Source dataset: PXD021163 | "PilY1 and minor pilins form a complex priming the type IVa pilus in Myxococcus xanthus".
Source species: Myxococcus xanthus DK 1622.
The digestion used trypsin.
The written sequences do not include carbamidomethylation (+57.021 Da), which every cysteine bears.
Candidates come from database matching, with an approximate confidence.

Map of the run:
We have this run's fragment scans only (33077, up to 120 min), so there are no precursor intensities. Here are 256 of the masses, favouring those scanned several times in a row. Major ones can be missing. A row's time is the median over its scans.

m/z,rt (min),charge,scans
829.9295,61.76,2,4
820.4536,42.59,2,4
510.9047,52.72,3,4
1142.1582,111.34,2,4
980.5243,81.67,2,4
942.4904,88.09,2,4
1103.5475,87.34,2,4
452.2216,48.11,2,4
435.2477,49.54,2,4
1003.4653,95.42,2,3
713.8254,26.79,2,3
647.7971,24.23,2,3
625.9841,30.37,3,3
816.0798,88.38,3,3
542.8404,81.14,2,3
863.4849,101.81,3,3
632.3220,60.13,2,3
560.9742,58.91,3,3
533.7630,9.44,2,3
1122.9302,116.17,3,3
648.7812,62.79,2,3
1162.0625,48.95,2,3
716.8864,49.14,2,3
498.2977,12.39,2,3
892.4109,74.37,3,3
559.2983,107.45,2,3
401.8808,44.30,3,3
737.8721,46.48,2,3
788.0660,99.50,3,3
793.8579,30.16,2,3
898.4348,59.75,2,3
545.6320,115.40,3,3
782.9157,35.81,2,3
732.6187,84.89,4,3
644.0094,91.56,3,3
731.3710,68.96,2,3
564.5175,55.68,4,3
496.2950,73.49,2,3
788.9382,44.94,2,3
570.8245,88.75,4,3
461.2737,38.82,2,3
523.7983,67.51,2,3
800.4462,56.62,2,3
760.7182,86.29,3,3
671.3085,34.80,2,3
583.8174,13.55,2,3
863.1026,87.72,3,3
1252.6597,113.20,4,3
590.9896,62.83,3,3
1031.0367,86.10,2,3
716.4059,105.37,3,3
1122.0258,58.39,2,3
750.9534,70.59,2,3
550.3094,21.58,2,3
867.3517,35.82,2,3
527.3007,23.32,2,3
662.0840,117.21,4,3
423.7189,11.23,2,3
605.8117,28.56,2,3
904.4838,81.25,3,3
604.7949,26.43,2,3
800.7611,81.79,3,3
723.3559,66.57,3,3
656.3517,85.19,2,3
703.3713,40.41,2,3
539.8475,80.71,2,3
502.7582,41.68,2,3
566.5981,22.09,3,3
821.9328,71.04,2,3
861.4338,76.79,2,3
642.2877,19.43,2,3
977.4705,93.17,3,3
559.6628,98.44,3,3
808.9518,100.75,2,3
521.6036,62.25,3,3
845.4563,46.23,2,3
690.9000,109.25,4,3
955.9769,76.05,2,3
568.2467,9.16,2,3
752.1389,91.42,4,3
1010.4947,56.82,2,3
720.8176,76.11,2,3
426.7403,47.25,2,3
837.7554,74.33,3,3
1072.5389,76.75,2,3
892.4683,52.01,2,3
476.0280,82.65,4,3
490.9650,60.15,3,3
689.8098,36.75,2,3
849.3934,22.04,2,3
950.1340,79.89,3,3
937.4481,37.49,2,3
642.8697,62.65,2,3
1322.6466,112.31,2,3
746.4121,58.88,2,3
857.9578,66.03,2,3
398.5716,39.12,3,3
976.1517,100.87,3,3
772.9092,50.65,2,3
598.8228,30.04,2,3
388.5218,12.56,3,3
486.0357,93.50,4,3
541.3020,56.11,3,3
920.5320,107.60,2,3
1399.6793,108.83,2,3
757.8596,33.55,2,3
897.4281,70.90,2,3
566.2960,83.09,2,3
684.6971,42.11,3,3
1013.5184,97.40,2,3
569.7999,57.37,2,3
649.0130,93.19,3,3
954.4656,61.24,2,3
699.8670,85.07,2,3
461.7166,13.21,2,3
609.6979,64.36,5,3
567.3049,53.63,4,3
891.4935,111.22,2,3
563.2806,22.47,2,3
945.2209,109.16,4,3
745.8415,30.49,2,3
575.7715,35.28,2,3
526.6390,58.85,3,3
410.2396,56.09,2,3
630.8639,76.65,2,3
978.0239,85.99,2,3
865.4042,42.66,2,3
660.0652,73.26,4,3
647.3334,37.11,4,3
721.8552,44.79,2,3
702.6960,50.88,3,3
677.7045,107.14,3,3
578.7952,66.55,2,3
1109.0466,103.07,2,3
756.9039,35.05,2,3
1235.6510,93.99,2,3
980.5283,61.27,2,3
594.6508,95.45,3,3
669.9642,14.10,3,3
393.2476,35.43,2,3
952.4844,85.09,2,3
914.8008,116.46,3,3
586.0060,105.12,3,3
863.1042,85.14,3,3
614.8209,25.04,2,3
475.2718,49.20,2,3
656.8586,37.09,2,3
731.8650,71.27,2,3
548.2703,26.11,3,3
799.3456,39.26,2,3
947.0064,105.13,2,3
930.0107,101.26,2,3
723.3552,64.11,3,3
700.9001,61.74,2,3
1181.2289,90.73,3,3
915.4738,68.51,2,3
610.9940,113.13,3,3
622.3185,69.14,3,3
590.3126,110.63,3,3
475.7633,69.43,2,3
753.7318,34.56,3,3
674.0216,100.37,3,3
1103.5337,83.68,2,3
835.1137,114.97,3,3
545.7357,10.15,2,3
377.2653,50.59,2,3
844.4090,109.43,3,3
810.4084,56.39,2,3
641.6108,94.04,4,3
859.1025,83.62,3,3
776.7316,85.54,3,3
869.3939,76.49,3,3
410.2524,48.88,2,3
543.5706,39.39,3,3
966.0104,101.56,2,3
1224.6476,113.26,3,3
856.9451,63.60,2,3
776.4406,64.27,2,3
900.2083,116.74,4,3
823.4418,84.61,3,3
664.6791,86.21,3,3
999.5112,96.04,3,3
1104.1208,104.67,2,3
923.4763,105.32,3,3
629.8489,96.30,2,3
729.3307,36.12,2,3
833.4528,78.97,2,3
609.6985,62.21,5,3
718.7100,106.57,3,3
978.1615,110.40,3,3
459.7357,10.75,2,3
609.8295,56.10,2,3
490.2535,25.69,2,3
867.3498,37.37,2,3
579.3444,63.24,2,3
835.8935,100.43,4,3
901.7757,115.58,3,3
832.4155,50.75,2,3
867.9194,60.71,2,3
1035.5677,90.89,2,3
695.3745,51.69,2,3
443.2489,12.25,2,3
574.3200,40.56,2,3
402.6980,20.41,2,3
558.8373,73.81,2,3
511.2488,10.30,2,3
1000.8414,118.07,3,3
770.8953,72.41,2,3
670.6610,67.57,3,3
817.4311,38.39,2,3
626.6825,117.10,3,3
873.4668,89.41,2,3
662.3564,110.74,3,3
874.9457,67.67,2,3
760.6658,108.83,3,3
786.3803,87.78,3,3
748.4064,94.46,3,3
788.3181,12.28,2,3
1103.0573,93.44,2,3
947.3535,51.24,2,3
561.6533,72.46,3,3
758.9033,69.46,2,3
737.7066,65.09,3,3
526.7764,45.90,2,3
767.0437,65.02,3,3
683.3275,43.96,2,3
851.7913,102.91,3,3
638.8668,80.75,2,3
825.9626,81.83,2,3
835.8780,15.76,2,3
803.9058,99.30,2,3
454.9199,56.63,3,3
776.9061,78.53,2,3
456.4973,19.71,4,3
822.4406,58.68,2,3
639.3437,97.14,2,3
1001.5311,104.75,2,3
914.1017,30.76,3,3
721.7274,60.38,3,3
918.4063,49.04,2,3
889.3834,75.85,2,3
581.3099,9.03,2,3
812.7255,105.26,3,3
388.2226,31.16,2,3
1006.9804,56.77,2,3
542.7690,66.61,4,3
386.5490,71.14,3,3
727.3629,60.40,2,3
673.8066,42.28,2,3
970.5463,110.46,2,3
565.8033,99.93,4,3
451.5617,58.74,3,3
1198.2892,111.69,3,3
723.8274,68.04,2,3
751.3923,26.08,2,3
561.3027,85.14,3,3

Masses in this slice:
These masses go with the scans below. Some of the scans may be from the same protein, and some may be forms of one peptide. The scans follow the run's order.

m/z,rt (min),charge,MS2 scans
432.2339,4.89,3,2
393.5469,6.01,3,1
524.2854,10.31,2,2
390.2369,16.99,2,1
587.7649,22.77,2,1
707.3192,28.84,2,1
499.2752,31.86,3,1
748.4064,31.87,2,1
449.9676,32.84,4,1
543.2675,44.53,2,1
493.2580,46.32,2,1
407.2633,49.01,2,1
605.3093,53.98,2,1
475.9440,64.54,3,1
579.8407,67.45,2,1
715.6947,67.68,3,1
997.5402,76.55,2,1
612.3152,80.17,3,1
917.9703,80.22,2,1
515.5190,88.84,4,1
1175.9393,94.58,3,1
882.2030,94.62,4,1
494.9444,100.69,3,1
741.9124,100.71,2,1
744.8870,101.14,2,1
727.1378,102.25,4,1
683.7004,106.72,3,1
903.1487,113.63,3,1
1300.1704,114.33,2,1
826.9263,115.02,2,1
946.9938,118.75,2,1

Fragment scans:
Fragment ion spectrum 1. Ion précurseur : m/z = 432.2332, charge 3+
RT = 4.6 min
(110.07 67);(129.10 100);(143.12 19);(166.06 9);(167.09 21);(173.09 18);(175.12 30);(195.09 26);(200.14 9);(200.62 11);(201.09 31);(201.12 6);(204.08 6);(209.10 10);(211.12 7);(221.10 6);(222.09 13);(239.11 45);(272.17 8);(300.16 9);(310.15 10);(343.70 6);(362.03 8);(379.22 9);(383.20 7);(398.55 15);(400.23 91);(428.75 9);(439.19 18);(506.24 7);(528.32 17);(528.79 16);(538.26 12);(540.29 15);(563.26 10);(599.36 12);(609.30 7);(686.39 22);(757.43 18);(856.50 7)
Fragment matches: 110.07 imm. H | 173.09 internal-AE-CO | 175.12 y1 | 200.14 internal-AK | 200.62 y3++ | 201.09 internal-AE | 201.12 y3++ isotope | 209.10 internal-HA | 211.12 a2 | 221.10 b2-H2O | 239.11 b2 | 300.16 internal-AEV | 310.15 b3 | 343.70 y6++ | 379.22 y7++ | 383.20 y3-NH3 | 398.55 y11+++ | 400.23 y3 | 428.75 y8++ | 439.19 b4 | 528.32 y4 | 528.79 y10++ | 538.26 b5 | 599.36 y5 | 609.30 b6 | 686.39 y6 | 757.43 y7 | 856.50 y8
Peptide candidates:
#1 THAEVASAKPQR	confident

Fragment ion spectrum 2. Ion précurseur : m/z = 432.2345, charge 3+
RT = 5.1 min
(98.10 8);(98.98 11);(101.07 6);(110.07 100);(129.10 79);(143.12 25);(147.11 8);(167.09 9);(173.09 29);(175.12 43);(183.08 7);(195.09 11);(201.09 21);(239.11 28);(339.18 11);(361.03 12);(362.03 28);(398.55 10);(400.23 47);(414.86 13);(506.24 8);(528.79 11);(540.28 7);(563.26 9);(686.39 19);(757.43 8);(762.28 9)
Same precursor as scan 1. Shared peaks include scan 1's b2, y1, y3, y6, y7, y10++ and y11+++.
Fragment matches: 101.07 imm. Q | 110.07 imm. H | 173.09 internal-AE-CO | 175.12 y1 | 183.08 internal-AE-H2O | 201.09 internal-AE | 239.11 b2 | 398.55 y11+++ | 400.23 y3 | 528.79 y10++ | 686.39 y6 | 757.43 y7
Peptide candidates:
#1 THAEVASAKPQR	probable

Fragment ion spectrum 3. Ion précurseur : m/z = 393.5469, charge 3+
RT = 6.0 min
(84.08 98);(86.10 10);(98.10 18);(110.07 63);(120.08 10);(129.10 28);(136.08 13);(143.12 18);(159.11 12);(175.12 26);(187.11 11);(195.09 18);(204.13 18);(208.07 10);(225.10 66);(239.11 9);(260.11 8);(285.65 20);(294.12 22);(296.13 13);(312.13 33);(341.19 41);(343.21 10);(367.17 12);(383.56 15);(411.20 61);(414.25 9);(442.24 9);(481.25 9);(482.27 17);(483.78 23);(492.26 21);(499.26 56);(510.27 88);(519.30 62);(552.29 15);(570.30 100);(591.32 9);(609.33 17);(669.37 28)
Fragment matches: 84.08 imm. K-NH3 | 110.07 imm. H | 129.10 y1-H2O | 187.11 y2-NH3 | 195.09 internal-HG | 204.13 y2 | 225.10 b2 | 239.11 internal-TH | 285.65 y6++ | 294.12 b3-H2O | 296.13 internal-GTH | 312.13 b3 | 341.19 y3 | 367.17 internal-AGTH | 411.20 b4 | 442.24 y4 | 481.25 y5-H2O | 482.27 a5 | 492.26 b5-H2O | 499.26 y5 | 510.27 b5 | 552.29 y6-H2O | 570.30 y6 | 591.32 b6-H2O | 609.33 b6 | 669.37 y7
Peptide candidates:
#1 SHSVVVAGTHGK	confident

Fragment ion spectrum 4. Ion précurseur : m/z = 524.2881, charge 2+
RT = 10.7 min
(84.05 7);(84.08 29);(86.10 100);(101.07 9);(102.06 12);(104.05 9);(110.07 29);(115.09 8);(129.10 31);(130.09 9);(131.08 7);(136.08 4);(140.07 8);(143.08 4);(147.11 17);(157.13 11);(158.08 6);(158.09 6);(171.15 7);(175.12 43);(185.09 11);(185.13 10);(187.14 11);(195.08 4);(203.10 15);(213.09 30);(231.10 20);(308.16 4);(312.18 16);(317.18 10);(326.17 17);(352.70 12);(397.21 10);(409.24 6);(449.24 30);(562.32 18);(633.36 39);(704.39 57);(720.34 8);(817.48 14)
Fragment matches: 84.05 imm. E-H2O | 86.10 imm. L/I | 102.06 a1 | 110.07 imm. H | 115.09 internal-AA-CO | 143.08 internal-AA | 157.13 internal-IA-CO | 158.09 y1-NH3 | 175.12 y1 | 185.13 internal-IA | 203.10 a2 | 213.09 b2-H2O | 231.10 b2 | 312.18 y2 | 317.18 y5++ | 326.17 b3-H2O | 352.70 y6++ | 397.21 b4-H2O | 409.24 y7++ | 449.24 y3 | 562.32 y4 | 633.36 y5 | 704.39 y6 | 817.48 y7
Peptide candidates:
#1 ETIAAIHHR	confident

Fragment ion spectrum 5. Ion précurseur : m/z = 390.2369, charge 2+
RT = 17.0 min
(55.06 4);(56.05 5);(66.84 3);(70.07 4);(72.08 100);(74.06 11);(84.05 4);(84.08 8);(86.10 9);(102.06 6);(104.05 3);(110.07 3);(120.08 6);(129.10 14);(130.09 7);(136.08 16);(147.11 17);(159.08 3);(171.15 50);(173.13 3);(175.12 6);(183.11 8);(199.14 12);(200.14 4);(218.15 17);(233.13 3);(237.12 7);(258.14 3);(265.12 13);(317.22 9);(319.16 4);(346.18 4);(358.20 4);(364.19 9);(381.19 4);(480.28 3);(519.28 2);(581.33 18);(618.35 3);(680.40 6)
Fragment matches: 72.08 imm. V | 74.06 imm. T | 84.08 imm. K-NH3 | 129.10 y1-H2O | 130.09 y1-NH3 | 136.08 imm. Y | 147.11 y1 | 171.15 a2 | 199.14 b2 | 200.14 y2-H2O | 218.15 y2 | 237.12 internal-TY-CO | 265.12 internal-TY | 317.22 y3 | 346.18 internal-VTY-H2O | 364.19 internal-VTY | 480.28 y4 | 581.33 y5 | 680.40 y6
Peptide candidates:
#1 VVTYVAK	confident

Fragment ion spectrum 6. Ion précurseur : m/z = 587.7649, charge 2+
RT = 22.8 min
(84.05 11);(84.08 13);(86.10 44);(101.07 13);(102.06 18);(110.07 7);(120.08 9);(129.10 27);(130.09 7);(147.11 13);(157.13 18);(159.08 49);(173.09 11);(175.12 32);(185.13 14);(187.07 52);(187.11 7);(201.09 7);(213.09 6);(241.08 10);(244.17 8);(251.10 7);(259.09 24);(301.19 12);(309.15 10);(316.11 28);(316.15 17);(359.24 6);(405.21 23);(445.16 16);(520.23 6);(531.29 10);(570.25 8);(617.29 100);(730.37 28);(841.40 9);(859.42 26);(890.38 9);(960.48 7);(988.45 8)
Fragment matches: 84.05 imm. E-H2O | 86.10 imm. L/I | 102.06 imm. E | 159.08 a2 | 173.09 internal-AE-CO | 175.12 y1 | 187.07 b2 | 201.09 internal-AE | 213.09 internal-PD | 241.08 internal-EE-H2O | 259.09 internal-EE | 309.15 y5++ | 316.11 b3 | 405.21 y3 | 445.16 b4 | 520.23 y4 | 617.29 y5 | 730.37 y6 | 841.40 y7-H2O | 859.42 y7 | 988.45 y8
Peptide candidates:
#1 DAEELPDTER	confident

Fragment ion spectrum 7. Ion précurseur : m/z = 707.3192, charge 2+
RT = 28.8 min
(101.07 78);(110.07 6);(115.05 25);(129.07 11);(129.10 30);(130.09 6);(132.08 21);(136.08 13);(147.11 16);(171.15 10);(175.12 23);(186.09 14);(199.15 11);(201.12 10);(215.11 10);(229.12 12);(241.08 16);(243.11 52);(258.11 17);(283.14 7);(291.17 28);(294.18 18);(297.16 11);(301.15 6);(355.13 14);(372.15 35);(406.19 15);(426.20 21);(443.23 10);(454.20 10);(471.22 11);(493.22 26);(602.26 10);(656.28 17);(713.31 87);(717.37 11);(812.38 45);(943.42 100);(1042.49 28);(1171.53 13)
Fragment matches: 101.07 imm. Q | 115.05 b2 | 129.10 y1-H2O | 130.09 y1-NH3 | 136.08 imm. Y | 147.11 y1 | 186.09 internal-GQ | 201.12 internal-EV-CO | 215.11 a3 | 229.12 internal-EV | 243.11 b3 | 258.11 internal-QE | 291.17 y3 | 355.13 b4-NH3 | 372.15 b4 | 406.19 y4 | 443.23 a5 | 454.20 b5-NH3 | 471.22 b5 | 493.22 y5 | 602.26 b6 | 656.28 y6 | 713.31 y7 | 812.38 y8 | 943.42 y9 | 1042.49 y10 | 1171.53 y11
Peptide candidates:
#1 GGQEVMVGYSDSGK	confident

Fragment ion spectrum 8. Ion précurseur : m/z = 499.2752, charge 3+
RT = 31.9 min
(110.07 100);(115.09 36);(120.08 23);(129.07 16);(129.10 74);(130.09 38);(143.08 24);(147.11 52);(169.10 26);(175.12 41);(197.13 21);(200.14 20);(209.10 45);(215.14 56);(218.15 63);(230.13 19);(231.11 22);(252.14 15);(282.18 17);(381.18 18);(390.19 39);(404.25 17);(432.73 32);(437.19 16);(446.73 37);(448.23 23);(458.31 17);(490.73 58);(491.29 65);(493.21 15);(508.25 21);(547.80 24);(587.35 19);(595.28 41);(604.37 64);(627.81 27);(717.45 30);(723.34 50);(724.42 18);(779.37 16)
Fragment matches: 110.07 imm. H | 129.10 y1-H2O | 130.09 y1-NH3 | 147.11 y1 | 200.14 y2-H2O | 209.10 b2 | 218.15 y2 | 252.14 b5-H2O++ | 381.18 b7-H2O++ | 390.19 b7++ | 404.25 y4 | 446.73 b8++ | 491.29 y5 | 604.37 y6 | 717.45 y7 | 779.37 b7
Peptide candidates:
#1 HAKPSEELLSSVAK	confident

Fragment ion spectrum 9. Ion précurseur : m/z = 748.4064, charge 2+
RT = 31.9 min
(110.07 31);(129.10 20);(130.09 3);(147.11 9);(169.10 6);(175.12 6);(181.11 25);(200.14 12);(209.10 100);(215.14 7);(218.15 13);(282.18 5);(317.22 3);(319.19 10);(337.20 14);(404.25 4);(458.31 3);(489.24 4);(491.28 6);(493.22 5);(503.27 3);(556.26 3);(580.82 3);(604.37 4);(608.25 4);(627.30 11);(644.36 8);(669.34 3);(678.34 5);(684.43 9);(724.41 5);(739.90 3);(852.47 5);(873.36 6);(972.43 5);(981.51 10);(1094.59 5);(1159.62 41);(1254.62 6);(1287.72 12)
Same neutral mass as scan 8, in a different charge state and at about the same time. The peaks in common include scan 8's b2, y1, y2, y4, y5 and y6.
Fragment matches: 110.07 imm. H | 129.10 y1-H2O | 130.09 y1-NH3 | 147.11 y1 | 181.11 a2 | 200.14 y2-H2O | 209.10 b2 | 218.15 y2 | 317.22 y3 | 319.19 b3-H2O | 337.20 b3 | 404.25 y4 | 491.28 y5 | 503.27 b9++ | 556.26 internal-PSEEL | 604.37 y6 | 644.36 y12++ | 669.34 internal-PSEELL | 739.90 parent-NH3++ | 1159.62 y11 | 1287.72 y12
Peptide candidates:
#1 HAKPSEELLSSVAK	confident
Probably mixed in: EIPAIVHQDGTCR [z=2] - 175.12 y1 | 493.22 y4 | 608.25 y5 | 873.36 y7 | 972.43 y8

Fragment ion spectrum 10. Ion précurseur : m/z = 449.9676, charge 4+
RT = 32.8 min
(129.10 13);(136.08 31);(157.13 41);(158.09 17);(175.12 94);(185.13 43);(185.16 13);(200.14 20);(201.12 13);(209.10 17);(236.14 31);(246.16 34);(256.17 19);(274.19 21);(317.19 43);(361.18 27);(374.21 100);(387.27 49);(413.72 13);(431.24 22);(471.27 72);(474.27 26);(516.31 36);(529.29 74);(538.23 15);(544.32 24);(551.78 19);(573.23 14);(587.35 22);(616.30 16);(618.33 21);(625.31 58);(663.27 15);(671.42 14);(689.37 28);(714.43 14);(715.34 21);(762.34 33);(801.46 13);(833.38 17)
Fragment matches: 136.08 imm. Y | 158.09 y1-NH3 | 175.12 y1 | 200.14 a2 | 209.10 internal-AH | 236.14 y5++ | 246.16 y2 | 317.19 y3 | 374.21 y4 | 413.72 y8++ | 471.27 y5 | 618.33 y6 | 689.37 y7
Peptide candidates:
#1 NIHQEDYAHAFPGAAR	confident
Probably mixed in: VFREDDAELVR [z=3] - 274.19 y2 | 387.27 y3 | 516.31 y4 | 587.35 y5 | 762.34 b6 | 833.38 b7

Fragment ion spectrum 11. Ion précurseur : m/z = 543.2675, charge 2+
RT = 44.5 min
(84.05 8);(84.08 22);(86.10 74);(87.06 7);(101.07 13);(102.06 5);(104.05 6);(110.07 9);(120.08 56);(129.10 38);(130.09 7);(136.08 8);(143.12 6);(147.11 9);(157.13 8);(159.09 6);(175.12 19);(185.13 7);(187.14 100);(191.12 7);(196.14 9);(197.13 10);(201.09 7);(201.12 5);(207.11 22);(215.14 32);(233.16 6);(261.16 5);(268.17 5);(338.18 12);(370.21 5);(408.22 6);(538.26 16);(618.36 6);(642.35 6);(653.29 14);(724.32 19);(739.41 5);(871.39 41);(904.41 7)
Fragment matches: 84.05 imm. E-H2O | 86.10 imm. L/I | 102.06 imm. E | 120.08 imm. F | 136.08 imm. Y | 175.12 y1 | 187.14 a2 | 197.13 b2-H2O | 201.09 internal-AE | 215.14 b2 | 338.18 y2 | 538.26 y4 | 653.29 y5 | 724.32 y6 | 871.39 y7
Peptide candidates:
#1 TLFADAEYR	confident

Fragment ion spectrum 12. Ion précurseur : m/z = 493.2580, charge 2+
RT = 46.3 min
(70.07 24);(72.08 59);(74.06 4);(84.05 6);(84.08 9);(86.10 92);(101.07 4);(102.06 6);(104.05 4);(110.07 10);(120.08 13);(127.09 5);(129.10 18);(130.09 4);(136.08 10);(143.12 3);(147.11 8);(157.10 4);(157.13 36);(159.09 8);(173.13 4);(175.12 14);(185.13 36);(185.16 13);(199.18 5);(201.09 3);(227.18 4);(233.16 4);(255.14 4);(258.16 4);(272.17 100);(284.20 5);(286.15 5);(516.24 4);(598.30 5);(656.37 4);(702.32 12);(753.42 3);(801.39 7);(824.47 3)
Fragment matches: 70.07 imm. P | 72.08 imm. V | 84.05 imm. E-H2O | 86.10 imm. L/I | 102.06 imm. E | 157.13 a2 | 159.09 imm. W | 175.12 y1 | 185.13 b2 | 255.14 y2-NH3 | 272.17 y2 | 284.20 b3 | 286.15 internal-VW | 516.24 y4 | 702.32 y5 | 801.39 y6
Peptide candidates:
#1 ALVWEDPR	confident

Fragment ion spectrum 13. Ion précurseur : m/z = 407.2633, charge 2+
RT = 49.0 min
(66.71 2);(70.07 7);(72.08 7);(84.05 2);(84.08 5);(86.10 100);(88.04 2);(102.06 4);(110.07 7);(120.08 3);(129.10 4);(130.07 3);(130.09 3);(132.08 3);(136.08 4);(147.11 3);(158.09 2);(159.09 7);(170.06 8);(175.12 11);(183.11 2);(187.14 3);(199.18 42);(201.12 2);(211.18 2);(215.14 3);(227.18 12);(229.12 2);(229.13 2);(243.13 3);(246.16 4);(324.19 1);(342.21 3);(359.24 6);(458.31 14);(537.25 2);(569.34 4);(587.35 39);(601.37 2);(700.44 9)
Fragment matches: 72.08 imm. V | 84.05 imm. E-H2O | 86.10 imm. L/I | 102.06 imm. E | 158.09 y1-NH3 | 175.12 y1 | 199.18 a2 | 201.12 internal-EV-CO | 215.14 internal-LE-CO | 227.18 b2 | 229.12 internal-EV | 229.13 y2-NH3 | 243.13 internal-LE | 246.16 y2 | 342.21 y3-NH3 | 359.24 y3 | 458.31 y4 | 569.34 y5-H2O | 587.35 y5 | 700.44 y6
Peptide candidates:
#1 LLEVLAR	confident

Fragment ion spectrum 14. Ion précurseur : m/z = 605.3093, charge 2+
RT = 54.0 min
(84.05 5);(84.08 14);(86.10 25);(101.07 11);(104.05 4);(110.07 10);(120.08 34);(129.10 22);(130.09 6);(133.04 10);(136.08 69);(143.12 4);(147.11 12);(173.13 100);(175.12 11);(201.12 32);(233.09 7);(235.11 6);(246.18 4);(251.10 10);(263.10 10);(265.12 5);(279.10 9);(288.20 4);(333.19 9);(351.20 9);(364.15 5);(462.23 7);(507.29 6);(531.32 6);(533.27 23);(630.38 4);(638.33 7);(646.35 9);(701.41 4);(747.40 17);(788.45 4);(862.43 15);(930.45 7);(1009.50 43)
Fragment matches: 84.05 imm. E-H2O | 86.10 imm. L/I | 120.08 imm. F | 173.13 a2 | 175.12 y1 | 201.12 b2 | 235.11 internal-FD-CO | 263.10 internal-FD | 333.19 y3 | 364.15 internal-FDT | 462.23 y4 | 533.27 y5 | 646.35 y6 | 747.40 y7 | 862.43 y8 | 1009.50 y9
Peptide candidates:
#1 TVFDTLAETGR	confident
Probably mixed in: YDYEMGVGFK [z=2] - 147.11 y1 | 279.10 b2 | 351.20 y3 | 507.29 y5 | 638.33 y6 | 930.45 y8

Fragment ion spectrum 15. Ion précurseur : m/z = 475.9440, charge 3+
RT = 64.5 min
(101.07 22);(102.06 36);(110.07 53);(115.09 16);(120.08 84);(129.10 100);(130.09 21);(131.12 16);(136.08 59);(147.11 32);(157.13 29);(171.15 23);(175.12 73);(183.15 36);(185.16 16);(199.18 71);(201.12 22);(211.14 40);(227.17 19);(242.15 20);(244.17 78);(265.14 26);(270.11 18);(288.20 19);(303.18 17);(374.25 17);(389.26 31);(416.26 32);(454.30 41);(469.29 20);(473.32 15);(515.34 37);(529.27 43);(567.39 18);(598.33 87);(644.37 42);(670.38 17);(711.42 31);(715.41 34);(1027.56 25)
Fragment matches: 101.07 imm. Q | 102.06 imm. E | 175.12 y1 | 242.15 internal-AVA | 303.18 y2 | 416.26 y3 | 469.29 b5 | 515.34 y4 | 598.33 b6 | 644.37 y5 | 711.42 b7 | 715.41 y6
Peptide candidates:
#1 RAVAAELAEVLQR	confident

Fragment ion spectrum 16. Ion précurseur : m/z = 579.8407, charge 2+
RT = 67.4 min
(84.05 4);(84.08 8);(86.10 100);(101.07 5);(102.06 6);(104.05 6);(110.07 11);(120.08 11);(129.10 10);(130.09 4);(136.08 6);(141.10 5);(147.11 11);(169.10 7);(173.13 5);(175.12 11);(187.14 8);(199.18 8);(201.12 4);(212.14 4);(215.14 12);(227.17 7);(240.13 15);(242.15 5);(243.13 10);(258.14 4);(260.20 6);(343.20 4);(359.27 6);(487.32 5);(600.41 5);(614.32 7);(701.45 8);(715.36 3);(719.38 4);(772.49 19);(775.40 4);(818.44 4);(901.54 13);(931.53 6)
Fragment matches: 84.05 imm. E-H2O | 84.08 imm. K-NH3 | 86.10 imm. L/I | 101.07 imm. Q | 102.06 imm. E | 129.10 y1-H2O | 130.09 y1-NH3 | 147.11 y1 | 173.13 internal-SL-CO | 187.14 internal-TL-CO | 201.12 internal-SL | 215.14 internal-TL | 240.13 b3-H2O | 242.15 internal-LQ | 243.13 internal-LE | 258.14 b3 | 260.20 y2 | 343.20 internal-TLQ | 359.27 y3 | 487.32 y4 | 600.41 y5 | 701.45 y6 | 772.49 y7 | 901.54 y8
Peptide candidates:
#1 GSLEATLQVLK	confident

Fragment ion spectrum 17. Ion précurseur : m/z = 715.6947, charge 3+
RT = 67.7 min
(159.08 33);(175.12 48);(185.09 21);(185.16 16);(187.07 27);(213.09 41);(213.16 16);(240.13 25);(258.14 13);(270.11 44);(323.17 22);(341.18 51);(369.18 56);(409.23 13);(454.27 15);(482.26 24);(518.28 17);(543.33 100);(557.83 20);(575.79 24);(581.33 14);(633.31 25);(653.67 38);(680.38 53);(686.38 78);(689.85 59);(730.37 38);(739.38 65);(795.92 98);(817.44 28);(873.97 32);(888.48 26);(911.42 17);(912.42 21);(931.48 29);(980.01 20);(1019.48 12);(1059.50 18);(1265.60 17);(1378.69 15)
Fragment matches: 159.08 a2 | 175.12 y1 | 185.09 internal-PD-CO | 185.16 internal-VL-CO | 187.07 b2 | 213.09 internal-PD | 213.16 internal-VL | 270.11 internal-PDG | 369.18 internal-PDGV | 409.23 y7++ | 482.26 internal-PDGVL | 518.28 y9++ | 543.33 y5 | 575.79 y10++ | 581.33 internal-PDGVLV | 633.31 y11++ | 653.67 y18+++ | 680.38 y6 | 689.85 y12++ | 730.37 y13-H2O++ | 739.38 y13++ | 795.92 y14++ | 817.44 y7 | 873.97 y16++ | 888.48 y8 | 931.48 y17++ | 980.01 y18++ | 1265.60 y11 | 1378.69 y12
Peptide candidates:
#1 GEPDGVLVIDDFAHHPTAVR	confident

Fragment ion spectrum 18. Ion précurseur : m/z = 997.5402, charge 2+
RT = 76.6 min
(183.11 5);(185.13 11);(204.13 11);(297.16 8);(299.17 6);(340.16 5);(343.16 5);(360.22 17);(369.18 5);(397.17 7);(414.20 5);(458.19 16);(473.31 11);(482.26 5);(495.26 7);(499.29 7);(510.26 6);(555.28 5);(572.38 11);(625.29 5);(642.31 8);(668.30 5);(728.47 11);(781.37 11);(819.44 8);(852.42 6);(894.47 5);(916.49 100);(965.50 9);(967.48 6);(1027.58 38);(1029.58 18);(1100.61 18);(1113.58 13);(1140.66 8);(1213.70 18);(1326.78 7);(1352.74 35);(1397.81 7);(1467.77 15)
Fragment matches: 185.13 internal-AI | 297.16 internal-PAQ | 299.17 internal-GAVA | 340.16 b5 | 495.26 y5 | 668.30 b8 | 781.37 b9 | 819.44 y9 | 894.47 b10 | 916.49 y10 | 965.50 b11 | 1029.58 y11 | 1100.61 y12 | 1213.70 y13 | 1326.78 y14 | 1397.81 y15
Peptide candidates:
#1 GGGPAQEAILALPPGAVAGGYK	probable

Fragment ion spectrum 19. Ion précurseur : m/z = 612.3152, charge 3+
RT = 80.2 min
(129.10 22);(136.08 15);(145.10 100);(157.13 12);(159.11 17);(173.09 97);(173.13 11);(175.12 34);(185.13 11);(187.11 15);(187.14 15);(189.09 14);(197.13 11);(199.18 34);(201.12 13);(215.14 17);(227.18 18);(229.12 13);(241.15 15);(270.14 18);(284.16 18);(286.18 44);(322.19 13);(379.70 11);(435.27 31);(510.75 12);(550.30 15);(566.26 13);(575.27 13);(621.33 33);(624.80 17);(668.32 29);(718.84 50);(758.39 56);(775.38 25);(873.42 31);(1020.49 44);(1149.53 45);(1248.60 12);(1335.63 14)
Fragment matches: 145.10 a2 | 157.13 internal-AI-CO | 159.11 internal-SV-CO | 173.09 b2 | 175.12 y1 | 185.13 internal-AI | 187.11 internal-SV | 187.14 internal-LT-CO | 189.09 internal-TS | 197.13 internal-LT-H2O | 199.18 internal-IL-CO | 201.12 internal-VE-CO | 215.14 internal-LT | 227.18 internal-IL | 229.12 internal-VE | 286.18 b3 | 322.19 y2 | 379.70 y6++ | 435.27 y3 | 510.75 y8++ | 550.30 y4 | 566.26 y9-H2O++ | 575.27 y9++ | 621.33 y5 | 624.80 y10++ | 668.32 y11++ | 718.84 y12++ | 758.39 y6 | 775.38 y13++ | 873.42 y7 | 1020.49 y8 | 1149.53 y9 | 1248.60 y10 | 1335.63 y11
Peptide candidates:
#1 TAILTSVEFDHADIFR	confident

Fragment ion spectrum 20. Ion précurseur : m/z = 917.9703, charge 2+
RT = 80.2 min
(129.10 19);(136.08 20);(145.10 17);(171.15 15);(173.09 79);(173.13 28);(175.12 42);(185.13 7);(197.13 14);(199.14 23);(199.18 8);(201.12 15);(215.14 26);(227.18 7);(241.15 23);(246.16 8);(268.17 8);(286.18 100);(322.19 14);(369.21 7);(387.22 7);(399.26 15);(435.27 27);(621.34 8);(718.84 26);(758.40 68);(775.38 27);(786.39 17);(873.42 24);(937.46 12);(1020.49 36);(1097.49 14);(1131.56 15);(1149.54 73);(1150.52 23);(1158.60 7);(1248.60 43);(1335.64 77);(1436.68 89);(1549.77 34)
The same neutral mass as scan 19, in a different charge state and at about the same time. The peaks in common include scan 19's y6, y7, y8, y9, y10, y11, y12++ and y13++.
Fragment matches: 145.10 a2 | 173.09 b2 | 175.12 y1 | 185.13 internal-AI | 197.13 internal-LT-H2O | 199.18 internal-IL-CO | 215.14 internal-LT | 227.18 internal-IL | 268.17 b3-H2O | 286.18 b3 | 322.19 y2 | 399.26 b4 | 435.27 y3 | 621.34 y5 | 718.84 y12++ | 758.40 y6 | 775.38 y13++ | 873.42 y7 | 1020.49 y8 | 1149.54 y9 | 1248.60 y10 | 1335.64 y11 | 1436.68 y12 | 1549.77 y13
Peptide candidates:
#1 TAILTSVEFDHADIFR	confident

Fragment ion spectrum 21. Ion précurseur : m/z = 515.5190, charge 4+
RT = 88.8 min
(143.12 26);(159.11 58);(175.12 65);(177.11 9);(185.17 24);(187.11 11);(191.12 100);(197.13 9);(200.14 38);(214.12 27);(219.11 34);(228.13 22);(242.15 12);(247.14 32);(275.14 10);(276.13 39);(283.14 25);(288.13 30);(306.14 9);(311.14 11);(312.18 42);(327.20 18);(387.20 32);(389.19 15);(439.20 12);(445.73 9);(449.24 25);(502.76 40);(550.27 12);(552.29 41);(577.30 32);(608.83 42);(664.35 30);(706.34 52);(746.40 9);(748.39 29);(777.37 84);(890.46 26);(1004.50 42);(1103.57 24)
Fragment matches: 159.11 internal-SV-CO | 175.12 y1 | 187.11 internal-SV | 191.12 a2 | 200.14 internal-NL-CO | 214.12 internal-VN | 219.11 b2 | 228.13 internal-NL | 242.15 internal-QL | 276.13 internal-FQ | 283.14 internal-YF-CO | 288.13 b3-H2O | 306.14 b3 | 311.14 internal-YF | 312.18 y2 | 327.20 internal-LVN | 387.20 b4-H2O | 389.19 y6++ | 439.20 internal-YFQ | 445.73 y7++ | 449.24 y3 | 502.76 y8++ | 550.27 b5-H2O | 552.29 y9++ | 577.30 y4 | 608.83 y10++ | 664.35 y11-NH3++ | 706.34 y5 | 746.40 y12++ | 777.37 y6 | 890.46 y7 | 1004.50 y8 | 1103.57 y9
Peptide candidates:
#1 AFSVYFQLVNLAEQHHR	confident

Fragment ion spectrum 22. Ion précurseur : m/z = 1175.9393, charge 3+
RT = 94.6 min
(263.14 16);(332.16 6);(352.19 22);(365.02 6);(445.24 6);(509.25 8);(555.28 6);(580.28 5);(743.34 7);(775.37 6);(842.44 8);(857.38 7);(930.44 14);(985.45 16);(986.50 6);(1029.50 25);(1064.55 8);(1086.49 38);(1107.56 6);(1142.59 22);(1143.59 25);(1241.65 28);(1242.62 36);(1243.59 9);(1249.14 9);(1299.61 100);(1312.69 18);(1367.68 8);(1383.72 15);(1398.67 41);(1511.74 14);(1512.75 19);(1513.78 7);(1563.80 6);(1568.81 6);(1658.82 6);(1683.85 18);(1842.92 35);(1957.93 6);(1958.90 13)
Fragment matches: 332.16 internal-SLM | 445.24 internal-PSFL | 509.25 y4 | 580.28 y5 | 743.34 y6 | 775.37 b8-H2O | 842.44 b17++ | 857.38 y7 | 930.44 b9 | 985.45 y8 | 1029.50 b10 | 1064.55 b21++ | 1086.49 y9 | 1107.56 y21++ | 1142.59 b11 | 1143.59 b11 isotope | 1241.65 b12 | 1249.14 y24++ | 1299.61 y12 | 1312.69 b13 | 1383.72 b14 | 1398.67 y13 | 1511.74 y14 | 1512.75 y14 isotope | 1658.82 y15 | 1683.85 b17 | 1842.92 y17 | 1957.93 y18
Peptide candidates:
#1 TTTSSLMAHVLVAAGKDPSFLVGGVTQNYAGNYR	probable

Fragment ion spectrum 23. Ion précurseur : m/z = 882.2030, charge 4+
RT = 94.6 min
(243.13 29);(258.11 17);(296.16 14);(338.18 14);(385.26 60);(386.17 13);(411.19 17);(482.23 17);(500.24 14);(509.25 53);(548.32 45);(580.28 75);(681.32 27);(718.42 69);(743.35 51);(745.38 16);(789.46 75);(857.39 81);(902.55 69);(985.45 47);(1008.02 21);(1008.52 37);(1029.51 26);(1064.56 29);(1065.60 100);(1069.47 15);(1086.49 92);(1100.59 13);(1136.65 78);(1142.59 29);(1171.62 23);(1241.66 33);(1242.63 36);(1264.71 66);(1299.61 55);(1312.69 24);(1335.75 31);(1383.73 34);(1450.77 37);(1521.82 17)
Same neutral mass as scan 22, in a different charge state and at about the same time. Shared peaks include that scan's b21++, y4, y5, y6, y7, y8, y9 and y12.
Fragment matches: 338.18 y2 | 509.25 y4 | 580.28 y5 | 743.35 y6 | 857.39 y7 | 985.45 y8 | 1008.02 b20++ | 1008.52 b20++ isotope | 1029.51 b10 | 1064.56 b21++ | 1069.47 y9-NH3 | 1086.49 y9 | 1142.59 b11 | 1241.66 b12 | 1299.61 y12 | 1312.69 b13 | 1383.73 b14
Peptide candidates:
#1 TTTSSLMAHVLVAAGKDPSFLVGGVTQNYAGNYR	probable
Probably mixed in: ELADAQAYLAGLYPLR [z=2] - 243.13 b2 | 385.26 y3 | 500.24 b5 | 548.32 y4 | 718.42 y6 | 789.46 y7 | 902.55 y8 | 1065.60 y9 | 1136.65 y10 | 1264.71 y11 | 1335.75 y12 | 1450.77 y13

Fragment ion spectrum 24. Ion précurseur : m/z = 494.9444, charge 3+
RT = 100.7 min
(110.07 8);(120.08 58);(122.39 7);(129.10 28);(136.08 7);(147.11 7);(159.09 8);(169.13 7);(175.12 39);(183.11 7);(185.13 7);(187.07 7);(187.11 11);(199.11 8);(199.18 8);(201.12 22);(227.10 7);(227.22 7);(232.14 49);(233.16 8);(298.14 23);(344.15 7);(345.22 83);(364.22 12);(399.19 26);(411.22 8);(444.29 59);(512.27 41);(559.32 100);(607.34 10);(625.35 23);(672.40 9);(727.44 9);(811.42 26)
Fragment matches: 175.12 y1 | 185.13 internal-AL | 187.07 internal-AD | 199.11 b2 | 227.10 internal-PE | 232.14 y2 | 298.14 internal-PEA | 344.15 internal-DLD | 345.22 y3 | 399.19 b4 | 411.22 internal-PEAL | 444.29 y4 | 512.27 b5 | 559.32 y5 | 607.34 b6-H2O | 625.35 b6 | 672.40 y6 | 811.42 b8
Peptide candidates:
#1 TPEALLADLDVLGR	confident

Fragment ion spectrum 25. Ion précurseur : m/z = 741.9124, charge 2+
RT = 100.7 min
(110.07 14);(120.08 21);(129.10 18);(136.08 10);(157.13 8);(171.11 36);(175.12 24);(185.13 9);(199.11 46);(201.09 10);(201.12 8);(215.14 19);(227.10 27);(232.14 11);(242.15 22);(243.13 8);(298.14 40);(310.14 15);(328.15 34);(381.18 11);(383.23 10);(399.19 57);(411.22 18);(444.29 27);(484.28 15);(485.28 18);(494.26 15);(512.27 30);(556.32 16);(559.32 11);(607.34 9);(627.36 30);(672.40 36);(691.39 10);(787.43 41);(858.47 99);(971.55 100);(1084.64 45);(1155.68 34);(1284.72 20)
The same neutral mass as scan 24, in a different charge state and at about the same time. Recurring here: that scan's b2, b4, b5, y1, y2, y4, y5 and y6.
Fragment matches: 157.13 internal-AL-CO | 171.11 a2 | 175.12 y1 | 185.13 internal-AL | 199.11 b2 | 201.09 internal-EA | 227.10 internal-PE | 232.14 y2 | 298.14 internal-PEA | 310.14 b3-H2O | 328.15 b3 | 381.18 b4-H2O | 399.19 b4 | 411.22 internal-PEAL | 444.29 y4 | 484.28 a5 | 494.26 b5-H2O | 512.27 b5 | 559.32 y5 | 607.34 b6-H2O | 672.40 y6 | 691.39 y13++ | 787.43 y7 | 858.47 y8 | 971.55 y9 | 1084.64 y10 | 1155.68 y11 | 1284.72 y12
Peptide candidates:
#1 TPEALLADLDVLGR	confident

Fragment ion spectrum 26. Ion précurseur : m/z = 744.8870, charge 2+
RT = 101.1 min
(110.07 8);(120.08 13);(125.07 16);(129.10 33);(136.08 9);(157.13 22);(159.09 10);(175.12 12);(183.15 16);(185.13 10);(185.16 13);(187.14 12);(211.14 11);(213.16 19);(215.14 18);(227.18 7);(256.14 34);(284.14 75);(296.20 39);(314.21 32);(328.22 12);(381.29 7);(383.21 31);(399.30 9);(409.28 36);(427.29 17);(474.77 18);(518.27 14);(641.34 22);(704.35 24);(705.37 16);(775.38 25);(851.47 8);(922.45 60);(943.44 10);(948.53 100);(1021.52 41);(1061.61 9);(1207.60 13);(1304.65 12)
Fragment matches: 120.08 imm. F | 157.13 a2 | 159.09 imm. W | 175.12 y1 | 185.13 b2 | 383.21 internal-PWV | 518.27 y4 | 704.35 y5 | 775.38 y6 | 922.45 y7 | 1021.52 y8 | 1207.60 y9 | 1304.65 y10
Peptide candidates:
#1 AIPWVFAWTQNR	probable

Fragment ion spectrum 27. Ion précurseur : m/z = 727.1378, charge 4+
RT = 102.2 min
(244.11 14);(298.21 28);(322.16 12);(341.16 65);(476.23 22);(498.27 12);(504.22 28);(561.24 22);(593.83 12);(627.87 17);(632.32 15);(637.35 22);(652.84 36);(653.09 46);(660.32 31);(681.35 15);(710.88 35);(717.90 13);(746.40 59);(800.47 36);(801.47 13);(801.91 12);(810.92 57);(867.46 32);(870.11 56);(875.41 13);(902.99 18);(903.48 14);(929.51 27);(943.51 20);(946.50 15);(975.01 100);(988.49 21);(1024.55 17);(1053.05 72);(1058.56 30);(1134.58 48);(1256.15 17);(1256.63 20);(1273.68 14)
Fragment matches: 244.11 internal-GW | 298.21 b3 | 341.16 internal-PGW | 504.22 internal-PGWY | 561.24 internal-PGWYG | 593.83 y11++ | 637.35 y12++ | 652.84 y25++++ | 653.09 y25++++ isotope | 660.32 internal-PGWYGV | 710.88 y13++ | 746.40 y14++ | 800.47 y8 | 801.91 y15-H2O++ | 810.92 y15++ | 867.46 y16++ | 870.11 y25+++ | 929.51 y9 | 946.50 y18++ | 975.01 y19++ | 1024.55 y20++ | 1053.05 y21++ | 1058.56 y10 | 1134.58 y22++ | 1256.15 y24++ | 1273.68 y12
Peptide candidates:
#1 AILPGWYGVGSALEAFSKEEGGAAQLKR	confident

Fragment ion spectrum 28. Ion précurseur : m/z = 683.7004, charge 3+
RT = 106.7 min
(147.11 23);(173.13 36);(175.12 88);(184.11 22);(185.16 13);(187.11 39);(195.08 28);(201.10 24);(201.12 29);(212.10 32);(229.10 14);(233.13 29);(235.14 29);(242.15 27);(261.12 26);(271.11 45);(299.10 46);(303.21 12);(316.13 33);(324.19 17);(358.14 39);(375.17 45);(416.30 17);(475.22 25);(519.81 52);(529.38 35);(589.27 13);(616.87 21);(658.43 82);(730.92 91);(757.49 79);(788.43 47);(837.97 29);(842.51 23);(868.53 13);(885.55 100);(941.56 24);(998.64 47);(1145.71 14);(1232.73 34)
Fragment matches: 175.12 y1 | 184.11 a2 | 195.08 b2-NH3 | 201.10 internal-PM-CO | 212.10 b2 | 229.10 internal-PM | 233.13 internal-PY-CO | 242.15 internal-LQ | 261.12 internal-PY | 303.21 y2 | 316.13 internal-PMS | 358.14 b3-NH3 | 375.17 b3 | 416.30 y3 | 475.22 internal-PYVD | 529.38 y4 | 589.27 b5 | 616.87 y10++ | 658.43 y5 | 730.92 y12++ | 757.49 y6 | 788.43 y13++ | 837.97 y14++ | 868.53 y7-NH3 | 885.55 y7 | 998.64 y8 | 1145.71 y9 | 1232.73 y10
Peptide candidates:
#1 NPYVDPMSFLQVELLKR	confident

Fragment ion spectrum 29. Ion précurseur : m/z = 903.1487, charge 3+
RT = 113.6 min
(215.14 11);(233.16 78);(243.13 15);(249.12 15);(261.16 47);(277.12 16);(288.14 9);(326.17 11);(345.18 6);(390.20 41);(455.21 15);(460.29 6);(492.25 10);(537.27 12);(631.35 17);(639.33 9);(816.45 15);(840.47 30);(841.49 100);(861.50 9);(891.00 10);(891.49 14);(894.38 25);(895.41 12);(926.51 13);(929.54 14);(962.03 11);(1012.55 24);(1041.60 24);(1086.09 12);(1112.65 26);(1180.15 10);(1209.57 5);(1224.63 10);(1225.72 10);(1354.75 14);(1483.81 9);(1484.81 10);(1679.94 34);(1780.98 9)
Fragment matches: 215.14 internal-LE-CO | 233.16 a2 | 243.13 internal-LE | 249.12 internal-FT | 261.16 b2 | 277.12 internal-EF | 326.17 internal-PVE | 345.18 internal-TAAT | 390.20 b3 | 455.21 internal-PVEE | 537.27 b4 | 631.35 y6 | 840.47 y16++ | 841.49 y8 | 891.00 y17++ | 926.51 y18++ | 962.03 y19++ | 1012.55 y20++ | 1041.60 y10 | 1086.09 y21++ | 1112.65 y11 | 1224.63 b11 | 1225.72 y12 | 1354.75 y13 | 1483.81 y14 | 1484.81 y14 isotope | 1679.94 y16 | 1780.98 y17
Peptide candidates:
#1 FLEFFTAATPVEEIASLPIGSRPSK	confident

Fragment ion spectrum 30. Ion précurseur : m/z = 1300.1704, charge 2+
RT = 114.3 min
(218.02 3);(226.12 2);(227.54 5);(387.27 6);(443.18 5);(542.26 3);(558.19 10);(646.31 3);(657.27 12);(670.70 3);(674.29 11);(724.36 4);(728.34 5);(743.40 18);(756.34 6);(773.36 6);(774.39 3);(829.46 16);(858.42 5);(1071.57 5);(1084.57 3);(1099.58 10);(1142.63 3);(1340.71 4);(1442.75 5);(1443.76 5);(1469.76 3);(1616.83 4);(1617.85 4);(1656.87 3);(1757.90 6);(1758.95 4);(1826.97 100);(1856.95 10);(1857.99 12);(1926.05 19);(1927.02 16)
Fragment matches: 387.27 y3 | 443.18 b5-H2O | 558.19 b6-NH3 | 657.27 b7-NH3 | 674.29 b7 | 743.40 y7 | 756.34 b8-NH3 | 773.36 b8 | 858.42 y8 | 1099.58 y11 | 1340.71 y13 | 1469.76 y14 | 1616.83 y15 | 1826.97 y17 | 1856.95 b18 | 1926.05 y18
Peptide candidates:
#1 GCATANVVPLFEQLGALDSGPDVLR	probable

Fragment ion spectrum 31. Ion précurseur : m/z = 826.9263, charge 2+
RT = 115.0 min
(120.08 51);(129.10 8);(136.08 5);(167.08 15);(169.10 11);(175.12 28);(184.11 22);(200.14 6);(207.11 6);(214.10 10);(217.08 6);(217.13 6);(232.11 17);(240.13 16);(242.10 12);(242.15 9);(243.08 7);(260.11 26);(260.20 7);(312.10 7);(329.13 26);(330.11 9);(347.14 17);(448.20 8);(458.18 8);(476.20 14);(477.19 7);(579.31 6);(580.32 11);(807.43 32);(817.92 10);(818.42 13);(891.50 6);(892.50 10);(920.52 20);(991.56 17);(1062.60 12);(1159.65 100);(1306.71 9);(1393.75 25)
Fragment matches: 120.08 imm. F | 169.10 internal-PA | 175.12 y1 | 232.11 a2 | 240.13 internal-PAA | 242.10 b2-H2O | 242.15 internal-ALG | 243.08 b2-NH3 | 260.11 b2 | 329.13 b3-H2O | 330.11 b3-NH3 | 347.14 b3 | 476.20 b4-H2O | 580.32 y11++ | 807.43 y7 | 817.92 parent-H2O++ | 818.42 parent-NH3++ | 920.52 y8 | 991.56 y9 | 1062.60 y10 | 1159.65 y11 | 1306.71 y12 | 1393.75 y13
Peptide candidates:
#1 QMSFPAALGSLFLDR	confident

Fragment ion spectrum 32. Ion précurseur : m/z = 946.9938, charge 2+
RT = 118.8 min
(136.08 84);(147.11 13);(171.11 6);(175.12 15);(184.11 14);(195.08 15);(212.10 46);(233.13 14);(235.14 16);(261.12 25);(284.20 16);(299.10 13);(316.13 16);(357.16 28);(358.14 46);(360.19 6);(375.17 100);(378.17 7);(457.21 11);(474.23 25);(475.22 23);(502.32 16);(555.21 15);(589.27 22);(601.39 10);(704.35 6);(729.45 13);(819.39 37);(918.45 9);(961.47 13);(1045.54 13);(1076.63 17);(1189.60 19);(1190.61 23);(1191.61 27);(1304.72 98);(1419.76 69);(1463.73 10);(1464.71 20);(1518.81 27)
Against scan 28, this peptide measures about 156.11 Da lighter. Recurring here: that scan's b2, b3 and b5. Moved by the same mass: that scan's y5 to 502.32 (y4 here), y6 to 601.39 (y5 here), y7 to 729.45 (y6 here), y10 to 1076.63 (y9 here).
Fragment matches: 136.08 imm. Y | 147.11 y1 | 184.11 a2 | 195.08 b2-NH3 | 212.10 b2 | 233.13 internal-PY-CO | 261.12 internal-PY | 316.13 internal-PMS | 357.16 b3-H2O | 358.14 b3-NH3 | 360.19 internal-PYV | 375.17 b3 | 378.17 internal-YVD | 457.21 b4-NH3 | 474.23 b4 | 475.22 internal-PYVD | 502.32 y4 | 589.27 b5 | 601.39 y5 | 704.35 internal-PMSFLQ | 729.45 y6 | 1076.63 y9 | 1304.72 y11 | 1419.76 y12 | 1518.81 y13
Peptide candidates:
#1 NPYVDPMSFLQVELLK	confident

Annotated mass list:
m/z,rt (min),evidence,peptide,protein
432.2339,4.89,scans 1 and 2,THAEVASAKPQR,ppc
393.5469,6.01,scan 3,SHSVVVAGTHGK,mpl
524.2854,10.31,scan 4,ETIAAIHHR,mpl
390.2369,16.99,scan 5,VVTYVAK,mpl
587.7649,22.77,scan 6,DAEELPDTER,ppc
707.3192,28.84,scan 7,GGQEVMVGYSDSGK,ppc
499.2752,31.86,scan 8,HAKPSEELLSSVAK,ppc
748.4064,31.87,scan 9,HAKPSEELLSSVAK,ppc
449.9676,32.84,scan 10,NIHQEDYAHAFPGAAR,mpl
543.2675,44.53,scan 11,TLFADAEYR,ppc
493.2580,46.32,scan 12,ALVWEDPR,ppc
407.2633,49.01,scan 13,LLEVLAR,ppc
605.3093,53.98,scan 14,TVFDTLAETGR,ppc
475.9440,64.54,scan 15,RAVAAELAEVLQR,ppc
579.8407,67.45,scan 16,GSLEATLQVLK,ppc
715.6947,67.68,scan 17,GEPDGVLVIDDFAHHPTAVR,mpl
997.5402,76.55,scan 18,GGGPAQEAILALPPGAVAGGYK,ppc
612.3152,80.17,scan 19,TAILTSVEFDHADIFR,mpl
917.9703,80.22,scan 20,TAILTSVEFDHADIFR,mpl
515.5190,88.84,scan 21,AFSVYFQLVNLAEQHHR,ppc
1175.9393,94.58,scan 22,TTTSSLMAHVLVAAGKDPSFLVGGVTQNYAGNYR,mpl
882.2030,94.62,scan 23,TTTSSLMAHVLVAAGKDPSFLVGGVTQNYAGNYR,mpl
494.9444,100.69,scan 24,TPEALLADLDVLGR,ppc
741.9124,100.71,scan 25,TPEALLADLDVLGR,ppc
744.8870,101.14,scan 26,AIPWVFAWTQNR,ppc
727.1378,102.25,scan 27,AILPGWYGVGSALEAFSKEEGGAAQLKR,ppc
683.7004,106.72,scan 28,NPYVDPMSFLQVELLKR,ppc
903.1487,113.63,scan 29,FLEFFTAATPVEEIASLPIGSRPSK,ppc
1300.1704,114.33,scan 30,GCATANVVPLFEQLGALDSGPDVLR,ppc
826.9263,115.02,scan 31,QMSFPAALGSLFLDR,mpl
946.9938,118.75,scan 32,NPYVDPMSFLQVELLK,ppc

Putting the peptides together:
- Scans 1, 2, 6, 7, 8, 9, 11, 12, 13, 14, 15, 16, 18, 21, 24, 25, 26, 27, 28, 29, 30 and 32: 19 peptides of Phosphoenolpyruvate carboxylase (ppc, Q1D3N4). These scans cover residues 57-69, 81-97, 103-125, 308-331, 378-391, 452-458, 503-536, 543-556, 598-619, 669-679, 684-716, 727-766 and 846-862 of its 889 residues.
- Scans 3, 4, 5, 10, 17, 19, 20, 22, 23 and 31: 8 peptides of UDP-N-acetylmuramate:L-alanyl-gamma-D-glutamyl-meso-diaminopimelate ligase (mpl, Q1DB17). These scans cover residues 90-150, 182-197, 240-246, 327-355 and 375-390 of its 474 residues.